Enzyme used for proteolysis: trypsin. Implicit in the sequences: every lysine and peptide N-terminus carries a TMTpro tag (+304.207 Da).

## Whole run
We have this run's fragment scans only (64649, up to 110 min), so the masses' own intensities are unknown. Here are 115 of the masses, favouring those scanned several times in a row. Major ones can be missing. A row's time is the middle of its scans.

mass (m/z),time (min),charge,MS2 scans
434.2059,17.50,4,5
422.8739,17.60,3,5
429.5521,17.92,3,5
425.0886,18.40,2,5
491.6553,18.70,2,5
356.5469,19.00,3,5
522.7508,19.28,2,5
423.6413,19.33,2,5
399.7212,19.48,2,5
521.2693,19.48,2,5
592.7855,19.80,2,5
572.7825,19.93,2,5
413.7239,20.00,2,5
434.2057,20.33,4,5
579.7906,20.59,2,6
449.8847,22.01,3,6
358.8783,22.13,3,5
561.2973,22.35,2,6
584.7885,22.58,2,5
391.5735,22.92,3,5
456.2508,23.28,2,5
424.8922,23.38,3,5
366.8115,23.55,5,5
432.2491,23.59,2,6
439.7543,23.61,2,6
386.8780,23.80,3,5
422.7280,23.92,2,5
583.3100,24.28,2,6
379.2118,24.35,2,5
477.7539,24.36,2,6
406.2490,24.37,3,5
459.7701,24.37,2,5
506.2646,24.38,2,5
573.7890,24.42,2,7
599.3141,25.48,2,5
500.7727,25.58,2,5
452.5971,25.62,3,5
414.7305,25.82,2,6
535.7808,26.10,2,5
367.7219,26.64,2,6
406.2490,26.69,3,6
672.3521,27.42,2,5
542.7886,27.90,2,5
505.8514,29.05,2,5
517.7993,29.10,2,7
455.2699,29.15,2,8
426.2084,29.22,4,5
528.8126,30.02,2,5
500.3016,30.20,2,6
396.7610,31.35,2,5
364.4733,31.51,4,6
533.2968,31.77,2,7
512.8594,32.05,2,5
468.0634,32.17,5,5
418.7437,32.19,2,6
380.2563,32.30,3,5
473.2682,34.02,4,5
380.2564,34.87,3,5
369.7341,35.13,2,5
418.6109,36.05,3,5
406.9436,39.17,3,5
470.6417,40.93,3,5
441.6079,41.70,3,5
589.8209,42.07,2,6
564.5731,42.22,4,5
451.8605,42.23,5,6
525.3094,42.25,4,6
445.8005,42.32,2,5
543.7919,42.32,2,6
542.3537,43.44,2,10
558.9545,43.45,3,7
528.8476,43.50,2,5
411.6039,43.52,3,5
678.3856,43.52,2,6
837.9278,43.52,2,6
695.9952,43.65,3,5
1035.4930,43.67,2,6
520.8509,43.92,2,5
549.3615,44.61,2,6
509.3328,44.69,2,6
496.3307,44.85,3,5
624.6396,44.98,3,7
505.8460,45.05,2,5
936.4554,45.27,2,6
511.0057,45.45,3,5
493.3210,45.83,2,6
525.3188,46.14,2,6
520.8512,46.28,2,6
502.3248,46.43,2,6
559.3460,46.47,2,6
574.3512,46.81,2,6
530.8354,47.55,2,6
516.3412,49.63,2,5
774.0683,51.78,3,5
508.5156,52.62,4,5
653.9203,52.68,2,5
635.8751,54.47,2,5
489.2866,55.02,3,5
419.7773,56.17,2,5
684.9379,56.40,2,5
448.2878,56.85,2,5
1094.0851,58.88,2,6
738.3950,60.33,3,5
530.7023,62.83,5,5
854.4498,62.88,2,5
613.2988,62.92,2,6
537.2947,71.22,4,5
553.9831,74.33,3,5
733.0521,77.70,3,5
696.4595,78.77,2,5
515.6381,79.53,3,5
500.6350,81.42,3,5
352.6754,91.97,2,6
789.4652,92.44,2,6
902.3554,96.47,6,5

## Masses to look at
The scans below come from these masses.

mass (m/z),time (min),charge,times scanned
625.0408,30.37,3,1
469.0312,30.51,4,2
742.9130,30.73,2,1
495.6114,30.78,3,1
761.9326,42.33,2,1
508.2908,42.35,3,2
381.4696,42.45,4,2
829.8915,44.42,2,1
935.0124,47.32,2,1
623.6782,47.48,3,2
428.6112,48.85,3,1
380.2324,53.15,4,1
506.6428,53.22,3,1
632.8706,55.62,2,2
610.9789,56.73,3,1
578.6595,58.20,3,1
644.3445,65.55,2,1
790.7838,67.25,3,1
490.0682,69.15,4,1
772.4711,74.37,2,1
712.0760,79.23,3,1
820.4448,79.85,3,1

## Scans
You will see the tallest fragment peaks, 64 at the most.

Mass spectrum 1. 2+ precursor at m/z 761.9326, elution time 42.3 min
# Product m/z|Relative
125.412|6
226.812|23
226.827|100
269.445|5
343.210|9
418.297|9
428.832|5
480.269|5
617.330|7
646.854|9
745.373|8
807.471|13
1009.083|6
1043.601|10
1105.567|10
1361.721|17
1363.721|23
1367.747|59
Putative IDs:
1. LGFNAVHHPAR (99%)
Annotated peaks:
b(5)+	807.471
y(10)+	1105.567
b(7)+	1043.601
b(1)+	418.297
y(3)+	343.210
y(5)+	617.330
y(4)+	480.269

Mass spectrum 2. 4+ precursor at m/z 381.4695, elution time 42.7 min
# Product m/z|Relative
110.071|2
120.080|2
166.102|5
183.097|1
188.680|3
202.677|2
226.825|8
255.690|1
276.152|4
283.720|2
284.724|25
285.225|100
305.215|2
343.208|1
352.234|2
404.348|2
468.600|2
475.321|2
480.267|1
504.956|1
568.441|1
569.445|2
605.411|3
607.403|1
Putative IDs:
1. LGFNAVHHPAR (90%)
Annotated peaks:
imm. H	110.071
b(2)+	475.321
cleaved tag	305.215
imm. F	120.080
y(3)+	343.208
y(4)+	480.267

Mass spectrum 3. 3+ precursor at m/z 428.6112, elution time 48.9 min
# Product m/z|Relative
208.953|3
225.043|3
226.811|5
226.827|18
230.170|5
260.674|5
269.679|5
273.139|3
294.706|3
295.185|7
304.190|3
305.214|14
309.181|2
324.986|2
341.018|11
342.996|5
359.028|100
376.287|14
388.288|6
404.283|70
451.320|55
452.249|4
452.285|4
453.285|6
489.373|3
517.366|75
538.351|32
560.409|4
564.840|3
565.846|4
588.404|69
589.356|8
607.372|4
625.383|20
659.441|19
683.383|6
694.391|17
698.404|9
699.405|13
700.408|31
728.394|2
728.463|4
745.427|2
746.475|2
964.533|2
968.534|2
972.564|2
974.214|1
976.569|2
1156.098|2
Putative IDs:
1. VIAASSK (99%)
Annotated peaks:
b(2)+	517.366
b(1)+	404.283
b(3)+	588.404
y(1)+	451.320
y(2)+	538.351
y(3)+	625.383
b(4)+	659.441
cleaved tag	305.214
a(1)+	376.287
y(2)++	269.679
y(2)-H2O++	260.674
y(3)-H2O+	607.372
a(3)+	560.409
b(5)-H2O+	728.463
a(2)+	489.373
y(3)-H2O++	304.190
b(5)+	746.475

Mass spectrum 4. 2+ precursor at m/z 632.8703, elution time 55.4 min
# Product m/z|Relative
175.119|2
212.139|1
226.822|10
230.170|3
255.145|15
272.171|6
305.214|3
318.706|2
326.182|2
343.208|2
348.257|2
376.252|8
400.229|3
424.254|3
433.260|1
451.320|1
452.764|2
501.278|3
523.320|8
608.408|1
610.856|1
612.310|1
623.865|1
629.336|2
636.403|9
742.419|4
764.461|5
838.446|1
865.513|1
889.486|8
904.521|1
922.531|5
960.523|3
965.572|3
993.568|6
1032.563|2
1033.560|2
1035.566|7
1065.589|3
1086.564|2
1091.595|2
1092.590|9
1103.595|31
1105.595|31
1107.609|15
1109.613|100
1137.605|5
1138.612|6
Putative IDs:
1. AFLQTGAPR (99%)
Annotated peaks:
y(2)-NH3+	255.145
b(3)+	636.403
b(2)+	523.320
y(8)+	889.486
b(1)+	376.252
b(7)+	993.568
y(2)+	272.171
b(6)+	922.531
b(4)+	764.461
y(7)+	742.419
y(4)+	400.229
a(7)+	965.572
cleaved tag	305.214
y(5)+	501.278
a(1)+	348.257
y(6)+	629.336
y(1)+	175.119
y(3)-NH3+	326.182
y(3)+	343.208
b(5)+	865.513
b(6)-H2O+	904.521
a(3)+	608.408
precursor-H2O++	623.865
y(6)-NH3+	612.310

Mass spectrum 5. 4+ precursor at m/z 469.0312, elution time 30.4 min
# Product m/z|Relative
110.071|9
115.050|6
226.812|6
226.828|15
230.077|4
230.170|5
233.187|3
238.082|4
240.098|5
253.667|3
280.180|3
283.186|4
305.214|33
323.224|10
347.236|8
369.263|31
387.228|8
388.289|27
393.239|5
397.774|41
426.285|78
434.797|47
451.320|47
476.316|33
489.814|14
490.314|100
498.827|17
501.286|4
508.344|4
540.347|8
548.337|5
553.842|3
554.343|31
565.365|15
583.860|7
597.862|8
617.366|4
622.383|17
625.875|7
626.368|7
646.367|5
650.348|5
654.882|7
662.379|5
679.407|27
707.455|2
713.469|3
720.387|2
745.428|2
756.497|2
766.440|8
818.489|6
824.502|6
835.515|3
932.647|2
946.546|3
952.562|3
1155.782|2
Putative IDs:
1. KGGQQSGGNK (99%)
Annotated peaks:
b(4)++	490.314
b(3)++	426.285
y(1)+	451.320
b(2)++	397.774
cleaved tag	305.214
b(1)++	369.263
b(5)++	554.343
y(4)+	679.407
y(3)+	622.383
y(2)+	565.365
b(6)++	597.862
y(5)+	766.440
b(8)++	654.882
b(7)++	626.368
int(GG)	115.050
b(8)-NH3++	646.367
y(4)-NH3+	662.379
y(2)-NH3+	548.337
b(7)-H2O++	617.366
y(2)++	283.186

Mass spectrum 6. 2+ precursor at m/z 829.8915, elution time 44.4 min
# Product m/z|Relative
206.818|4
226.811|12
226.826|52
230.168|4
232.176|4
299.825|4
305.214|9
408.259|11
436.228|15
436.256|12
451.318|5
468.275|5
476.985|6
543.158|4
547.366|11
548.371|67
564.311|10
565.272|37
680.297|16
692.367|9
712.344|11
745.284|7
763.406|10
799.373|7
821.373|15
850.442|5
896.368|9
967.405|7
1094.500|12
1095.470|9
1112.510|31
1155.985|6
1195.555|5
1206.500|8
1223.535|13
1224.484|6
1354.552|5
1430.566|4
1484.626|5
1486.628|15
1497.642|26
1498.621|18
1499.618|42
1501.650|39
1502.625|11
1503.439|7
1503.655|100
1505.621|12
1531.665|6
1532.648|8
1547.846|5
Putative IDs:
1. MQQASEDEFNR (99%)
Annotated peaks:
y(4)+	565.272
y(5)+	680.297
y(3)+	436.228
precursor-NH3++	821.373
b(8)+	1223.535
b(1)+	436.256
b(7)+	1094.500
a(1)+	408.259
b(2)+	564.311
b(4)+	763.406
y(9)+	1095.470
y(7)+	896.368
b(3)+	692.367
cleaved tag	305.214
y(10)-NH3+	1206.500
y(8)+	967.405
b(5)+	850.442
a(8)+	1195.555

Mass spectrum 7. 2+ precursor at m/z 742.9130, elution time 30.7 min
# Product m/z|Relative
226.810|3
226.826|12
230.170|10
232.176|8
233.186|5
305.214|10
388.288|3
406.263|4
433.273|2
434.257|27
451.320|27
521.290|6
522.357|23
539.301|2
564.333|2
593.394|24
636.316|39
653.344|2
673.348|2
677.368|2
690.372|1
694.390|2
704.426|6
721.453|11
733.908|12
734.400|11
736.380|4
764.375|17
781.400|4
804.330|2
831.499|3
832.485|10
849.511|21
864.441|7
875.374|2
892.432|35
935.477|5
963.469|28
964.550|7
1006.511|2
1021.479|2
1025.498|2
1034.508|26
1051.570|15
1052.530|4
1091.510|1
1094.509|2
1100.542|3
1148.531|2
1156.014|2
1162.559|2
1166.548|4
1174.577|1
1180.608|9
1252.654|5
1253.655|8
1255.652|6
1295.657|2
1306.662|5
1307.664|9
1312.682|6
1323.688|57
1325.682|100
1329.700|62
Putative IDs:
1. ESDQQAAK (99%)
Annotated peaks:
b(3)+	636.316
b(5)+	892.432
b(6)+	963.469
y(1)+	451.320
b(1)+	434.257
b(7)+	1034.508
y(3)+	593.394
y(2)+	522.357
y(5)+	849.511
b(4)+	764.375
y(7)+	1051.570
precursor-H2O++	733.908
y(4)+	721.453
precursor-NH3++	734.400
cleaved tag	305.214
y(5)-NH3+	832.485
a(5)+	864.441
b(2)+	521.290
y(4)-NH3+	704.426
a(6)+	935.477
a(1)+	406.263
a(4)+	736.380
a(7)+	1006.511

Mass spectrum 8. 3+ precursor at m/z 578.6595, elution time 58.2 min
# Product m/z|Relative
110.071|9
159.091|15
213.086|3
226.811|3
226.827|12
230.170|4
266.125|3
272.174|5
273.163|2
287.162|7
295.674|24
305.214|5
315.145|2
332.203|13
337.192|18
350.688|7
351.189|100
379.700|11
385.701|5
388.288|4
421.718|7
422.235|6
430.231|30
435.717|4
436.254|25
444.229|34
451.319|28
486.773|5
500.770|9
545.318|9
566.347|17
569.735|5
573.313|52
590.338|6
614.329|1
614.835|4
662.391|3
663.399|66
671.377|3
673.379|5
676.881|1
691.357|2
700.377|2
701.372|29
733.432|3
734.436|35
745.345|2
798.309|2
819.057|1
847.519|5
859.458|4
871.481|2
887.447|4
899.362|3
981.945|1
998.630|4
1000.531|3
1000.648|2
Putative IDs:
1. MHQWIAPDK (99%)
Annotated peaks:
b(3)++	351.189
y(3)+	663.399
b(2)+	573.313
y(4)+	734.436
b(4)++	444.229
b(3)+	701.372
y(1)+	451.319
b(1)+	436.254
y(2)+	566.347
imm. W	159.091
y(3)++	332.203
a(2)+	545.318
imm. H	110.071
b(5)++	500.770
b(2)++	287.162
y(5)+	847.519
a(3)+	673.379
cleaved tag	305.214
b(4)+	887.447
b(4)-NH3++	435.717
a(4)+	859.458
int(PD)	213.086
b(5)+	1000.531
int(HQ)	266.125
int(QW)	315.145

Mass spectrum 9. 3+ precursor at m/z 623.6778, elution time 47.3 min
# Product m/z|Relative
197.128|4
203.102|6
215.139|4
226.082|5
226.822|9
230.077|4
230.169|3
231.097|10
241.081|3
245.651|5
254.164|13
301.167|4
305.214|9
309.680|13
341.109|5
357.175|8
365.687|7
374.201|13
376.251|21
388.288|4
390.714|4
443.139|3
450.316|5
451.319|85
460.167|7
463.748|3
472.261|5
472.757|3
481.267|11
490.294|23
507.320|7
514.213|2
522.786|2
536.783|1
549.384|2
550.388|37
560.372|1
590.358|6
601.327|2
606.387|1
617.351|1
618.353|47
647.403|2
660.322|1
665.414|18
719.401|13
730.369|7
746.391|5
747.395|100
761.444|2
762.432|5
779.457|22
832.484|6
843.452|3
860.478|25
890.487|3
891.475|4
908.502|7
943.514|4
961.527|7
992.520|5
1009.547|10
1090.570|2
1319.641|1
Putative IDs:
1. ANQEITENDVK (99%)
Annotated peaks:
b(4)+	747.395
y(1)+	451.319
b(3)+	618.353
y(2)+	550.388
b(5)+	860.478
b(2)+	490.294
y(4)+	779.457
b(1)+	376.251
y(3)+	665.414
a(4)+	719.401
y(6)+	1009.547
int(TE)	231.097
cleaved tag	305.214
b(6)+	961.527
y(5)+	908.502
b(4)-NH3+	730.369
int(TEND)	460.167
int(TE-CO)	203.102
a(3)+	590.358
a(5)+	832.484
y(4)-NH3+	762.432
y(6)-NH3+	992.520
b(6)-H2O+	943.514
int(IT)	215.139
y(5)-NH3+	891.475
int(IT-H2O)	197.128
int(ND)	230.077
y(5)-H2O+	890.487
b(5)-NH3+	843.452
b(3)-NH3+	601.327
b(7)+	1090.570
y(3)-H2O+	647.403
y(4)-H2O+	761.444
b(9)+	1319.641

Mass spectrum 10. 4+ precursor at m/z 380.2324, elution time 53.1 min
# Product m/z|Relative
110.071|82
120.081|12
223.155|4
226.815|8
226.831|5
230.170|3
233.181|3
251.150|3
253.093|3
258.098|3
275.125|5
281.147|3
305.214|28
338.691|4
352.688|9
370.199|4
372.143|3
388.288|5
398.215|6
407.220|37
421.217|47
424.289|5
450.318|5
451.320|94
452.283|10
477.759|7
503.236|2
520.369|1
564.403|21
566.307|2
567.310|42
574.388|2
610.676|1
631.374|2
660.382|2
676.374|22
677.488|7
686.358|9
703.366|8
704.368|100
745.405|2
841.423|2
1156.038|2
Putative IDs:
1. FDHHLLK (99%)
Annotated peaks:
b(3)+	704.368
y(1)+	451.320
imm. H	110.071
b(4)++	421.217
b(2)+	567.310
cleaved tag	305.214
a(3)+	676.374
y(2)+	564.403
imm. F	120.081
b(1)+	452.283
b(3)++	352.688
b(3)-H2O+	686.358
b(5)++	477.759
y(3)+	677.488
int(HH)	275.125
a(1)+	424.289
int(HL-CO)	223.155
int(HL)	251.150
b(4)+++	281.147
int(DH)	253.093
int(DHHL)	503.236
b(4)+	841.423

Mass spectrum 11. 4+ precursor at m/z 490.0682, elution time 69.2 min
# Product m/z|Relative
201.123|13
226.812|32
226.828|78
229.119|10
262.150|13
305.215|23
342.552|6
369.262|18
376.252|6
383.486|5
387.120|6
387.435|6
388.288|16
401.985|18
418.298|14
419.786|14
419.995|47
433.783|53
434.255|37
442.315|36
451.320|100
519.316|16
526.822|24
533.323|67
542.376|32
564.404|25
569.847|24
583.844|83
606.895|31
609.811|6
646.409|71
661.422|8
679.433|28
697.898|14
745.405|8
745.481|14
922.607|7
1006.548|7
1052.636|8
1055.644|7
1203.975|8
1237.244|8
Putative IDs:
1. EVLVESLKK (99%)
Annotated peaks:
y(1)+	451.320
b(3)+	646.409
b(2)+	533.323
b(1)+	434.255
y(2)++	442.315
y(4)++	542.376
y(5)++	606.895
cleaved tag	305.215
b(4)+	745.481

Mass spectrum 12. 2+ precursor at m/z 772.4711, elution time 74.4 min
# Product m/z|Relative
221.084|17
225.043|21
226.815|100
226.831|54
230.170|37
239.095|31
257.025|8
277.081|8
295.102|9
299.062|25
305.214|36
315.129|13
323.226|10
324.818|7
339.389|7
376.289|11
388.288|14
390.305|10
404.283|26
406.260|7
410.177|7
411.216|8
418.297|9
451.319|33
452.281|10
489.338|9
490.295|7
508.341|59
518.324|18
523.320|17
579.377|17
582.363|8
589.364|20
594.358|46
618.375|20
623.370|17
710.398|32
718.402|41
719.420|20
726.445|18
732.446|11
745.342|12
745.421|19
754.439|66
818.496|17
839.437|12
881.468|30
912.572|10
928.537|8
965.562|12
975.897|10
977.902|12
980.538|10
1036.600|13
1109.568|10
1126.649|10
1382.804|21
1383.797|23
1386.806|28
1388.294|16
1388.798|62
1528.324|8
Putative IDs:
1. LAETVFAGK (99%)
Annotated peaks:
y(2)+	508.341
cleaved tag	305.214
y(1)+	451.319
b(3)+	618.375
b(4)+	719.420
y(4)+	726.445
y(3)+	579.377
b(5)+	818.496
b(7)+	1036.600
b(6)+	965.562
a(1)+	390.305
y(8)+	1126.649
b(1)+	418.297
b(2)+	489.338

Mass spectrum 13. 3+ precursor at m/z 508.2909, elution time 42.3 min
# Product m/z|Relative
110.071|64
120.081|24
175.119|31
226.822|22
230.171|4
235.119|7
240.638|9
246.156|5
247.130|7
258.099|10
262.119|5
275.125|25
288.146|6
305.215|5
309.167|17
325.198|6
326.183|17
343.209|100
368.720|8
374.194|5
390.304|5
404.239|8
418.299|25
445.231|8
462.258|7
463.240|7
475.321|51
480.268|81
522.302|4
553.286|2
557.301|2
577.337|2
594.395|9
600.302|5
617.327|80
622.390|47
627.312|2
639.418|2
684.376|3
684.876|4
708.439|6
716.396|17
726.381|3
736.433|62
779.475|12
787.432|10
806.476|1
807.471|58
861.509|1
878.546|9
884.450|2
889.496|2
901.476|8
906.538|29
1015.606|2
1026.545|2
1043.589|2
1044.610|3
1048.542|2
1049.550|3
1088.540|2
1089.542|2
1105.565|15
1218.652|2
The same neutral mass as scan 1, in a different charge state and at about the same time. The peaks in common include that scan's b(1)+, b(5)+, b(7)+, y(3)+, y(4)+, y(5)+ and y(10)+.
Putative IDs:
1. LGFNAVHHPAR (99%)
Annotated peaks:
y(3)+	343.209
y(4)+	480.268
y(5)+	617.327
imm. H	110.071
b(4)+	736.433
b(5)+	807.471
b(2)+	475.321
b(3)+	622.390
y(1)+	175.119
b(6)+	906.538
b(1)+	418.299
int(HH)	275.125
imm. F	120.081
y(6)+	716.396
y(5)++	309.167
y(3)-NH3+	326.183
y(10)+	1105.565
a(5)+	779.475
y(7)+	787.432
y(4)++	240.638
a(3)+	594.395
a(6)+	878.546
y(8)+	901.476
int(AVHH)	445.231
int(HP)	235.119
y(4)-NH3+	463.240
y(4)-H2O+	462.258
int(HH-CO)	247.130
y(3)-H2O+	325.198
a(4)+	708.439
y(2)+	246.156
int(FN)	262.119
y(5)-NH3+	600.302
int(VHH)	374.194
a(1)+	390.304
cleaved tag	305.215
b(7)++	522.302
b(7)+	1043.589
y(9)+	1048.542
y(10)-NH3+ iso1	1089.542
y(8)-NH3+	884.450
y(10)-NH3+	1088.540
y(10)++	553.286
a(7)+	1015.606

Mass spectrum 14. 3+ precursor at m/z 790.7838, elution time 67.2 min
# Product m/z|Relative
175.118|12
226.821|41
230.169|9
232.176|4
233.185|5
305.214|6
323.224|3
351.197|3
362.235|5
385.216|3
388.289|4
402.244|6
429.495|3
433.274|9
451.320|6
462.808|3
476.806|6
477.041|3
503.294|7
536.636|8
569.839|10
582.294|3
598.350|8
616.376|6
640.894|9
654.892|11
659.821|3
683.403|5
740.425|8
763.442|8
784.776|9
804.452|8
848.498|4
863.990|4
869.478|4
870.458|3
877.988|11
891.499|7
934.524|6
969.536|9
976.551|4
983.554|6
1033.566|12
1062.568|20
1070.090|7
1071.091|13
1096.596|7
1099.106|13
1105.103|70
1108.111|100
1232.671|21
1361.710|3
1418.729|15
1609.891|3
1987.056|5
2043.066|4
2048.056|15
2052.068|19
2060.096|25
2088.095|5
Putative IDs:
1. GASKGEGLGNQFLTNIR (99%)
Annotated peaks:
y(11)+	1232.671
y(9)+	1062.568
y(13)+	1418.729
y(1)+	175.118
b(15)-NH3++	1033.566
b(12)++	877.988
b(8)++	654.892
b(6)++	569.839
precursor-H2O+++	784.776
y(15)++	969.536
b(2)+	433.274
b(11)++	804.452
b(7)++	598.350
b(10)++	740.425
y(6)+	763.442
y(7)+	891.499
y(4)+	503.294
cleaved tag	305.214
y(3)+	402.244
b(13)++	934.524
b(4)++	476.806
y(5)+	616.376
b(9)++	683.403
b(1)+	362.235
b(12)-NH3++	869.478
b(14)-NH3++	976.551
y(12)+	1361.710
y(3)-NH3+	385.216

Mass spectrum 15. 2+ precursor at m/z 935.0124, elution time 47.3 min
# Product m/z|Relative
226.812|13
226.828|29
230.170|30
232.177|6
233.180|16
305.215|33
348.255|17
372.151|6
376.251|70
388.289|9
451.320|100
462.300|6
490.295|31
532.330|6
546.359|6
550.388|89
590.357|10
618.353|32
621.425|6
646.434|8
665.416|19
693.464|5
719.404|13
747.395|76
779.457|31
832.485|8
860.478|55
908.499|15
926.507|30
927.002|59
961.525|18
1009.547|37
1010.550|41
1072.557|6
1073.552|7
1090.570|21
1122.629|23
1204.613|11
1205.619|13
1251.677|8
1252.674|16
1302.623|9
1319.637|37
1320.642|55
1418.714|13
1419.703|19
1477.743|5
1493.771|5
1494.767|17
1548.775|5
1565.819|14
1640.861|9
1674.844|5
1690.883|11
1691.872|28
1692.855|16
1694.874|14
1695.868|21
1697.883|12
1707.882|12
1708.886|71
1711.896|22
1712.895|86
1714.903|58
The same neutral mass as scan 9, in a different charge state and at about the same time. Shared peaks include scan 9's b(7)+, b(9)+, y(1)+, y(2)+, y(3)+, y(4)+, y(5)+ and y(6)+.
Putative IDs:
1. ANQEITENDVK (99%)
Annotated peaks:
y(1)+	451.320
y(2)+	550.388
b(4)+	747.395
b(1)+	376.251
precursor-NH3++ iso1	927.002
b(5)+	860.478
b(9)+ iso1	1320.642
y(6)+ iso1	1010.550
y(6)+	1009.547
b(9)+	1319.637
cleaved tag	305.215
b(3)+	618.353
y(4)+	779.457
b(2)+	490.295
precursor-NH3++	926.507
y(7)+	1122.629
b(7)+	1090.570
y(3)+	665.416
b(6)+	961.525
a(1)+	348.255
y(5)+	908.499
b(8)+ iso1	1205.619
b(10)+	1418.714
a(4)+	719.404
b(8)+	1204.613
a(3)+	590.357
b(9)-NH3+	1302.623
y(8)+	1251.677
a(5)+	832.485
b(7)-NH3+	1073.552
b(7)-H2O+	1072.557
a(2)+	462.300
int(NQE)	372.151
y(10)+	1493.771

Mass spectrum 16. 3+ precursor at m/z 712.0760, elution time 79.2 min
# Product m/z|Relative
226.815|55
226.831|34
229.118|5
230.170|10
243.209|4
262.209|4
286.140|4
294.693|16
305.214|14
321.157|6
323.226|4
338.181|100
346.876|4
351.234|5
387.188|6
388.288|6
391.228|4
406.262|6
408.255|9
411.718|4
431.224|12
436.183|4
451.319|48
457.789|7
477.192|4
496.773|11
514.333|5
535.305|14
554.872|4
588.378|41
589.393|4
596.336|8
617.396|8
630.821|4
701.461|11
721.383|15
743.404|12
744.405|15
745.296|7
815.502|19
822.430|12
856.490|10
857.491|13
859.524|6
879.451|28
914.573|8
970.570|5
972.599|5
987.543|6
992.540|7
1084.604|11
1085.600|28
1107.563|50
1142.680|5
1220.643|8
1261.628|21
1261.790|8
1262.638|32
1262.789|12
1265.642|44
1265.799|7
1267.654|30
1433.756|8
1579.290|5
Putative IDs:
1. TEWTGIDIVNLHK (99%)
Annotated peaks:
b(7)+	1107.563
y(1)+	451.319
y(2)+	588.378
b(5)+	879.451
y(4)+	815.502
y(2)++	294.693
b(3)+	721.383
b(2)+	535.305
cleaved tag	305.214
b(4)+	822.430
y(3)+	701.461
y(4)++	408.255
y(5)+	914.573
b(8)+	1220.643
b(10)+	1433.756
y(5)++	457.789
b(6)+	992.540
b(1)+	406.262
int(TGID)	387.188
y(3)++	351.234
y(7)+	1142.680
y(6)++	514.333
int(GID)	286.140

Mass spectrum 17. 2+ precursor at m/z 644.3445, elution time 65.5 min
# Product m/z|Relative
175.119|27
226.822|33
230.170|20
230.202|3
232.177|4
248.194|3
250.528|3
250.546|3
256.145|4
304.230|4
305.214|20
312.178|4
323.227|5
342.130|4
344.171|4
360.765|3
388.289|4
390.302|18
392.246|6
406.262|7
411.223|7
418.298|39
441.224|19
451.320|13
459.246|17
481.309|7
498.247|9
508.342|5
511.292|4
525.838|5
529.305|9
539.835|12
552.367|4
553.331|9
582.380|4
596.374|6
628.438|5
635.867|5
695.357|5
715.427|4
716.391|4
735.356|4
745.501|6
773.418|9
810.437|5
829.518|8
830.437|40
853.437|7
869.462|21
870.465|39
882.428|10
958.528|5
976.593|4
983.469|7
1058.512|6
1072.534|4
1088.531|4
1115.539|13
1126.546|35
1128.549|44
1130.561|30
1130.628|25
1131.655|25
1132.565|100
Putative IDs:
1. TFYGGPWR (99%)
Annotated peaks:
b(5)+	830.437
y(1)+	175.119
cleaved tag	305.214
y(3)-NH3+	441.224
y(7)+	882.428
b(4)+	773.418
y(4)-NH3+	498.247
b(2)+	553.331
b(1)+	406.262
b(3)+	716.391
y(6)+	735.356
y(2)-NH3+	344.171

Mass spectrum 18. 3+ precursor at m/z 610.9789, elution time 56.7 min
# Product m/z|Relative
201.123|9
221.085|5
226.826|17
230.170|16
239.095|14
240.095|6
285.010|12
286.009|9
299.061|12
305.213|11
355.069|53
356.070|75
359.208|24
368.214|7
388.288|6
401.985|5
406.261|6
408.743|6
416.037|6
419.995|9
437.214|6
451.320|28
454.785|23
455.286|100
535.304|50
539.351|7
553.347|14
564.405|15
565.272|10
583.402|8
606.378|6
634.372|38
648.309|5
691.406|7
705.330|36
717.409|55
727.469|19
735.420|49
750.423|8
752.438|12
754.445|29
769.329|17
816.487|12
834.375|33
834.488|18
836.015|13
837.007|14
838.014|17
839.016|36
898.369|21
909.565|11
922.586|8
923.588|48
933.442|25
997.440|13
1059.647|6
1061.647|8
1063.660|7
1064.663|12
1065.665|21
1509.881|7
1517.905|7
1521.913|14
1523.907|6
Putative IDs:
1. TEVTVVEGM(+15.99)QFDR (99%)
Annotated peaks:
b(4)-H2O+	717.409
b(2)+	535.304
b(4)+	735.420
b(3)+	634.372
y(6)-CH4SO+	705.330
y(7)-CH4SO+	834.375
y(8)-CH4SO+	933.442
y(7)+	898.369
b(5)+	834.488
y(6)+	769.329
y(8)+	997.440
cleaved tag	305.213
y(4)+	565.272
a(3)+	606.378
b(1)+	406.261
y(3)+	437.214
y(5)-CH4SO+	648.309

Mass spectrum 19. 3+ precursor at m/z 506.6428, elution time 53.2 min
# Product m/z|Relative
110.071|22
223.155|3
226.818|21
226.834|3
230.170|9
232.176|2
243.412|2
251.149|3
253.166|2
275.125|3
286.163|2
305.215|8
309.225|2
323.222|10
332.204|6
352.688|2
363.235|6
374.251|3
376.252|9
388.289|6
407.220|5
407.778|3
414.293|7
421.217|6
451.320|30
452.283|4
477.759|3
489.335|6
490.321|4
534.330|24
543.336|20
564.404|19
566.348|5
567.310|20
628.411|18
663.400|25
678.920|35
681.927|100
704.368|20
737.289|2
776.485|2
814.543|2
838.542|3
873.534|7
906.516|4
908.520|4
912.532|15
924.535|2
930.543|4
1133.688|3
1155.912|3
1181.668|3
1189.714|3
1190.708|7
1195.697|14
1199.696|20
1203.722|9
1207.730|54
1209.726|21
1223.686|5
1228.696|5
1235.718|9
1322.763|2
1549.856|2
Same neutral mass as scan 10, at another charge and at about the same time. The peaks in common include scan 10's b(1)+, b(2)+, b(3)+, b(3)++, b(4)++, b(5)++, y(1)+ and y(2)+.
Putative IDs:
1. FDHHLLK (98%)
Annotated peaks:
y(1)+	451.320
imm. H	110.071
b(3)+	704.368
b(2)+	567.310
y(2)+	564.404
cleaved tag	305.215
b(4)++	421.217
b(1)+	452.283
b(5)++	477.759
y(4)++	407.778
y(4)+	814.543
b(3)++	352.688

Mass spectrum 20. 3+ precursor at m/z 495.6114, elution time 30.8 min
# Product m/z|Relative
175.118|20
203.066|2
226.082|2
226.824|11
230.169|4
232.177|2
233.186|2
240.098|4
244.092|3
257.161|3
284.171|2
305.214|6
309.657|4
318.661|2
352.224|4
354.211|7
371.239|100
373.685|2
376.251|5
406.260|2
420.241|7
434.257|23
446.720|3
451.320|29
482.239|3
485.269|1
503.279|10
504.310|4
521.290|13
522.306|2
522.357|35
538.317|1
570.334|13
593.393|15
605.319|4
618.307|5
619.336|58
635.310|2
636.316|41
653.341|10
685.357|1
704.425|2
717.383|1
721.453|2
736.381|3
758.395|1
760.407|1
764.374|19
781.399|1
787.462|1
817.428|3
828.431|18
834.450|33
Same neutral mass as scan 7, in a different charge state and at about the same time. Shared peaks include that scan's b(1)+, b(2)+, b(3)+, b(4)+, y(1)+, y(2)+, y(3)+ and y(4)+.
Putative IDs:
1. ESDQQAAK (99%)
Annotated peaks:
b(3)+	636.316
y(2)+	522.357
y(1)+	451.320
b(1)+	434.257
b(4)+	764.374
y(3)+	593.393
b(2)+	521.290
b(2)-H2O+	503.279
cleaved tag	305.214
b(3)-H2O+	618.307
a(4)+	736.381
y(4)-NH3+	704.425
a(1)+	406.260
y(4)+	721.453

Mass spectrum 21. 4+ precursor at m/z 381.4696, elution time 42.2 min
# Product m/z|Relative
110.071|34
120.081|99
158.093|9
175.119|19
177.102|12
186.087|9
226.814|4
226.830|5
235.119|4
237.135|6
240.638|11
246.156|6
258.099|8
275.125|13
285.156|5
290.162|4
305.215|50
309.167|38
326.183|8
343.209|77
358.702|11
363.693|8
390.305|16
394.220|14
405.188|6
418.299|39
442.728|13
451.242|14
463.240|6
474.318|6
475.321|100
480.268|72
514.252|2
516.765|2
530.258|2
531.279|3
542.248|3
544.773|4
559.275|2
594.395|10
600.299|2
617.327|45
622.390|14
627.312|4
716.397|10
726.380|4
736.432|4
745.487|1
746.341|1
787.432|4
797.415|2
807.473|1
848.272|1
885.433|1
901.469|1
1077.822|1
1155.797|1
Same precursor as scan 2 and at about the same time. Shared peaks include scan 2's b(2)+, y(3)+ and y(4)+.
Putative IDs:
1. LGFNAVHHPAR (99%)
Annotated peaks:
b(2)+	475.321
imm. F	120.081
y(3)+	343.209
y(4)+	480.268
cleaved tag	305.215
y(5)+	617.327
b(1)+	418.299
y(5)++	309.167
imm. H	110.071
y(1)+	175.119
a(1)+	390.305
y(8)++	451.242
b(3)+	622.390
y(7)++	394.220
y(8)-NH3++	442.728
int(HH)	275.125
y(6)++	358.702
y(4)++	240.638
y(6)+	716.397
a(3)+	594.395
int(NA)	186.087
y(1)-NH3+	158.093
y(3)-NH3+	326.183
y(2)+	246.156
int(VH)	237.135
y(4)-NH3+	463.240
int(NAV)	285.156
b(4)+	736.432
y(10)-NH3++	544.773
y(7)+	787.432
int(HP)	235.119
y(5)-NH3+	600.299
y(8)+	901.469
b(5)+	807.473

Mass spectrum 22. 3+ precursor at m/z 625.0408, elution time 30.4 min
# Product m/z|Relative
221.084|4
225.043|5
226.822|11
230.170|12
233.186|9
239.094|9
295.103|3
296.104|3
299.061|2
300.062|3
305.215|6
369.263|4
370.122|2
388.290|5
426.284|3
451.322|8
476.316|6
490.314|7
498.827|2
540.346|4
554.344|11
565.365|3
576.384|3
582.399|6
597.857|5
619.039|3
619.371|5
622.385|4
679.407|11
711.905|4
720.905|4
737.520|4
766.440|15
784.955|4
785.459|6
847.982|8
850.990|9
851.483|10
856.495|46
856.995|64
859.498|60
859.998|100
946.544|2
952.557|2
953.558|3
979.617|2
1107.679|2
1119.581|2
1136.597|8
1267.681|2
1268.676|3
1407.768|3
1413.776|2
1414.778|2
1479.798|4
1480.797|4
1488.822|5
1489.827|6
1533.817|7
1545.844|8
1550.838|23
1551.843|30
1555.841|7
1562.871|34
Same neutral mass as scan 5, at another charge and at about the same time. Recurring here: that scan's b(4)++, b(5)++, b(6)++, y(1)+, y(2)+, y(3)+, y(4)+ and y(5)+.
Putative IDs:
1. KGGQQSGGNK (99%)
Annotated peaks:
y(5)+	766.440
y(4)+	679.407
b(5)++	554.344
y(1)+	451.322
y(9)+	1136.597
b(4)++	490.314
cleaved tag	305.215
precursor-NH3+++	619.371
b(6)++	597.857
y(3)+	622.385
b(1)+	737.520
b(9)++	711.905
b(1)++	369.263
y(2)+	565.365
b(3)++	426.284
precursor-H2O+++	619.039
y(9)-NH3+	1119.581
b(5)+	1107.679
b(4)+	979.617

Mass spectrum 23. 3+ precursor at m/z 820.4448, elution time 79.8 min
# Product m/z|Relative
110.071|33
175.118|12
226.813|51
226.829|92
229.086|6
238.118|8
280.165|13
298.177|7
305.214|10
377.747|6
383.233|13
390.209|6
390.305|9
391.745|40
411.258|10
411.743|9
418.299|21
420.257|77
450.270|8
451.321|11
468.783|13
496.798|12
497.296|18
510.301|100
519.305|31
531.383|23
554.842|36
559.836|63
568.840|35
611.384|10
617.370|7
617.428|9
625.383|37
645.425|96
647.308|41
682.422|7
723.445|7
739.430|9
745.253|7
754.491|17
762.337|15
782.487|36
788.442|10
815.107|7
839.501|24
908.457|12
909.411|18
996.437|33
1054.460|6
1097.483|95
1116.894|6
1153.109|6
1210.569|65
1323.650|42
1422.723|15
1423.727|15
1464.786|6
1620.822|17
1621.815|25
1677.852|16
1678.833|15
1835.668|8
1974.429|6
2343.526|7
Putative IDs:
1. LLNHGPTVLITSFDEQSQR (99%)
Annotated peaks:
b(7)-H2O++	510.301
b(3)+	645.425
y(9)+	1097.483
b(5)++	420.257
y(10)+	1210.569
b(8)-H2O++	559.836
y(11)+	1323.650
y(5)+	647.308
b(4)++	391.745
b(9)++	625.383
b(4)+	782.487
b(8)++	568.840
y(8)+	996.437
imm. H	110.071
b(7)++	519.305
y(14)+ iso1	1621.815
b(5)+	839.501
b(2)+	531.383
b(1)+	418.299
y(7)+	909.411
y(14)+	1620.822
a(4)+	754.491
y(15)+	1677.852
y(12)+ iso1	1423.727
y(12)+	1422.723
y(6)+	762.337
b(6)++	468.783
int(PTV-H2O)	280.165
b(4)-NH3++	383.233
y(1)+	175.118
int(PTVL)	411.258
cleaved tag	305.214
b(5)-NH3++	411.743
a(1)+	390.305
a(3)+	617.428
b(11)-H2O++	723.445
int(PTV)	298.177
y(3)+	390.209

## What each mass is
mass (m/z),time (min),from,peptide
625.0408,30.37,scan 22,KGGQQSGGNK
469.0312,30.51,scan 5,KGGQQSGGNK
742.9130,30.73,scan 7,ESDQQAAK
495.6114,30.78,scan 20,ESDQQAAK
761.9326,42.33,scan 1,LGFNAVHHPAR
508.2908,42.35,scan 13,LGFNAVHHPAR
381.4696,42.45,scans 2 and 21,LGFNAVHHPAR
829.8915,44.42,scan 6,MQQASEDEFNR
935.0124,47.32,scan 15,ANQEITENDVK
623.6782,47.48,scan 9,ANQEITENDVK
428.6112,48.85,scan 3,VIAASSK
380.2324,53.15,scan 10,FDHHLLK
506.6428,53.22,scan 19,FDHHLLK
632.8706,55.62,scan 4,AFLQTGAPR
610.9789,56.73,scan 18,TEVTVVEGM(+15.99)QFDR
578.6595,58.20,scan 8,MHQWIAPDK
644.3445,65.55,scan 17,TFYGGPWR
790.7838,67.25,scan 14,GASKGEGLGNQFLTNIR
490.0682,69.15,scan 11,EVLVESLKK
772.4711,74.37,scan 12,LAETVFAGK
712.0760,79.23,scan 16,TEWTGIDIVNLHK
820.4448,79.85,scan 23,LLNHGPTVLITSFDEQSQR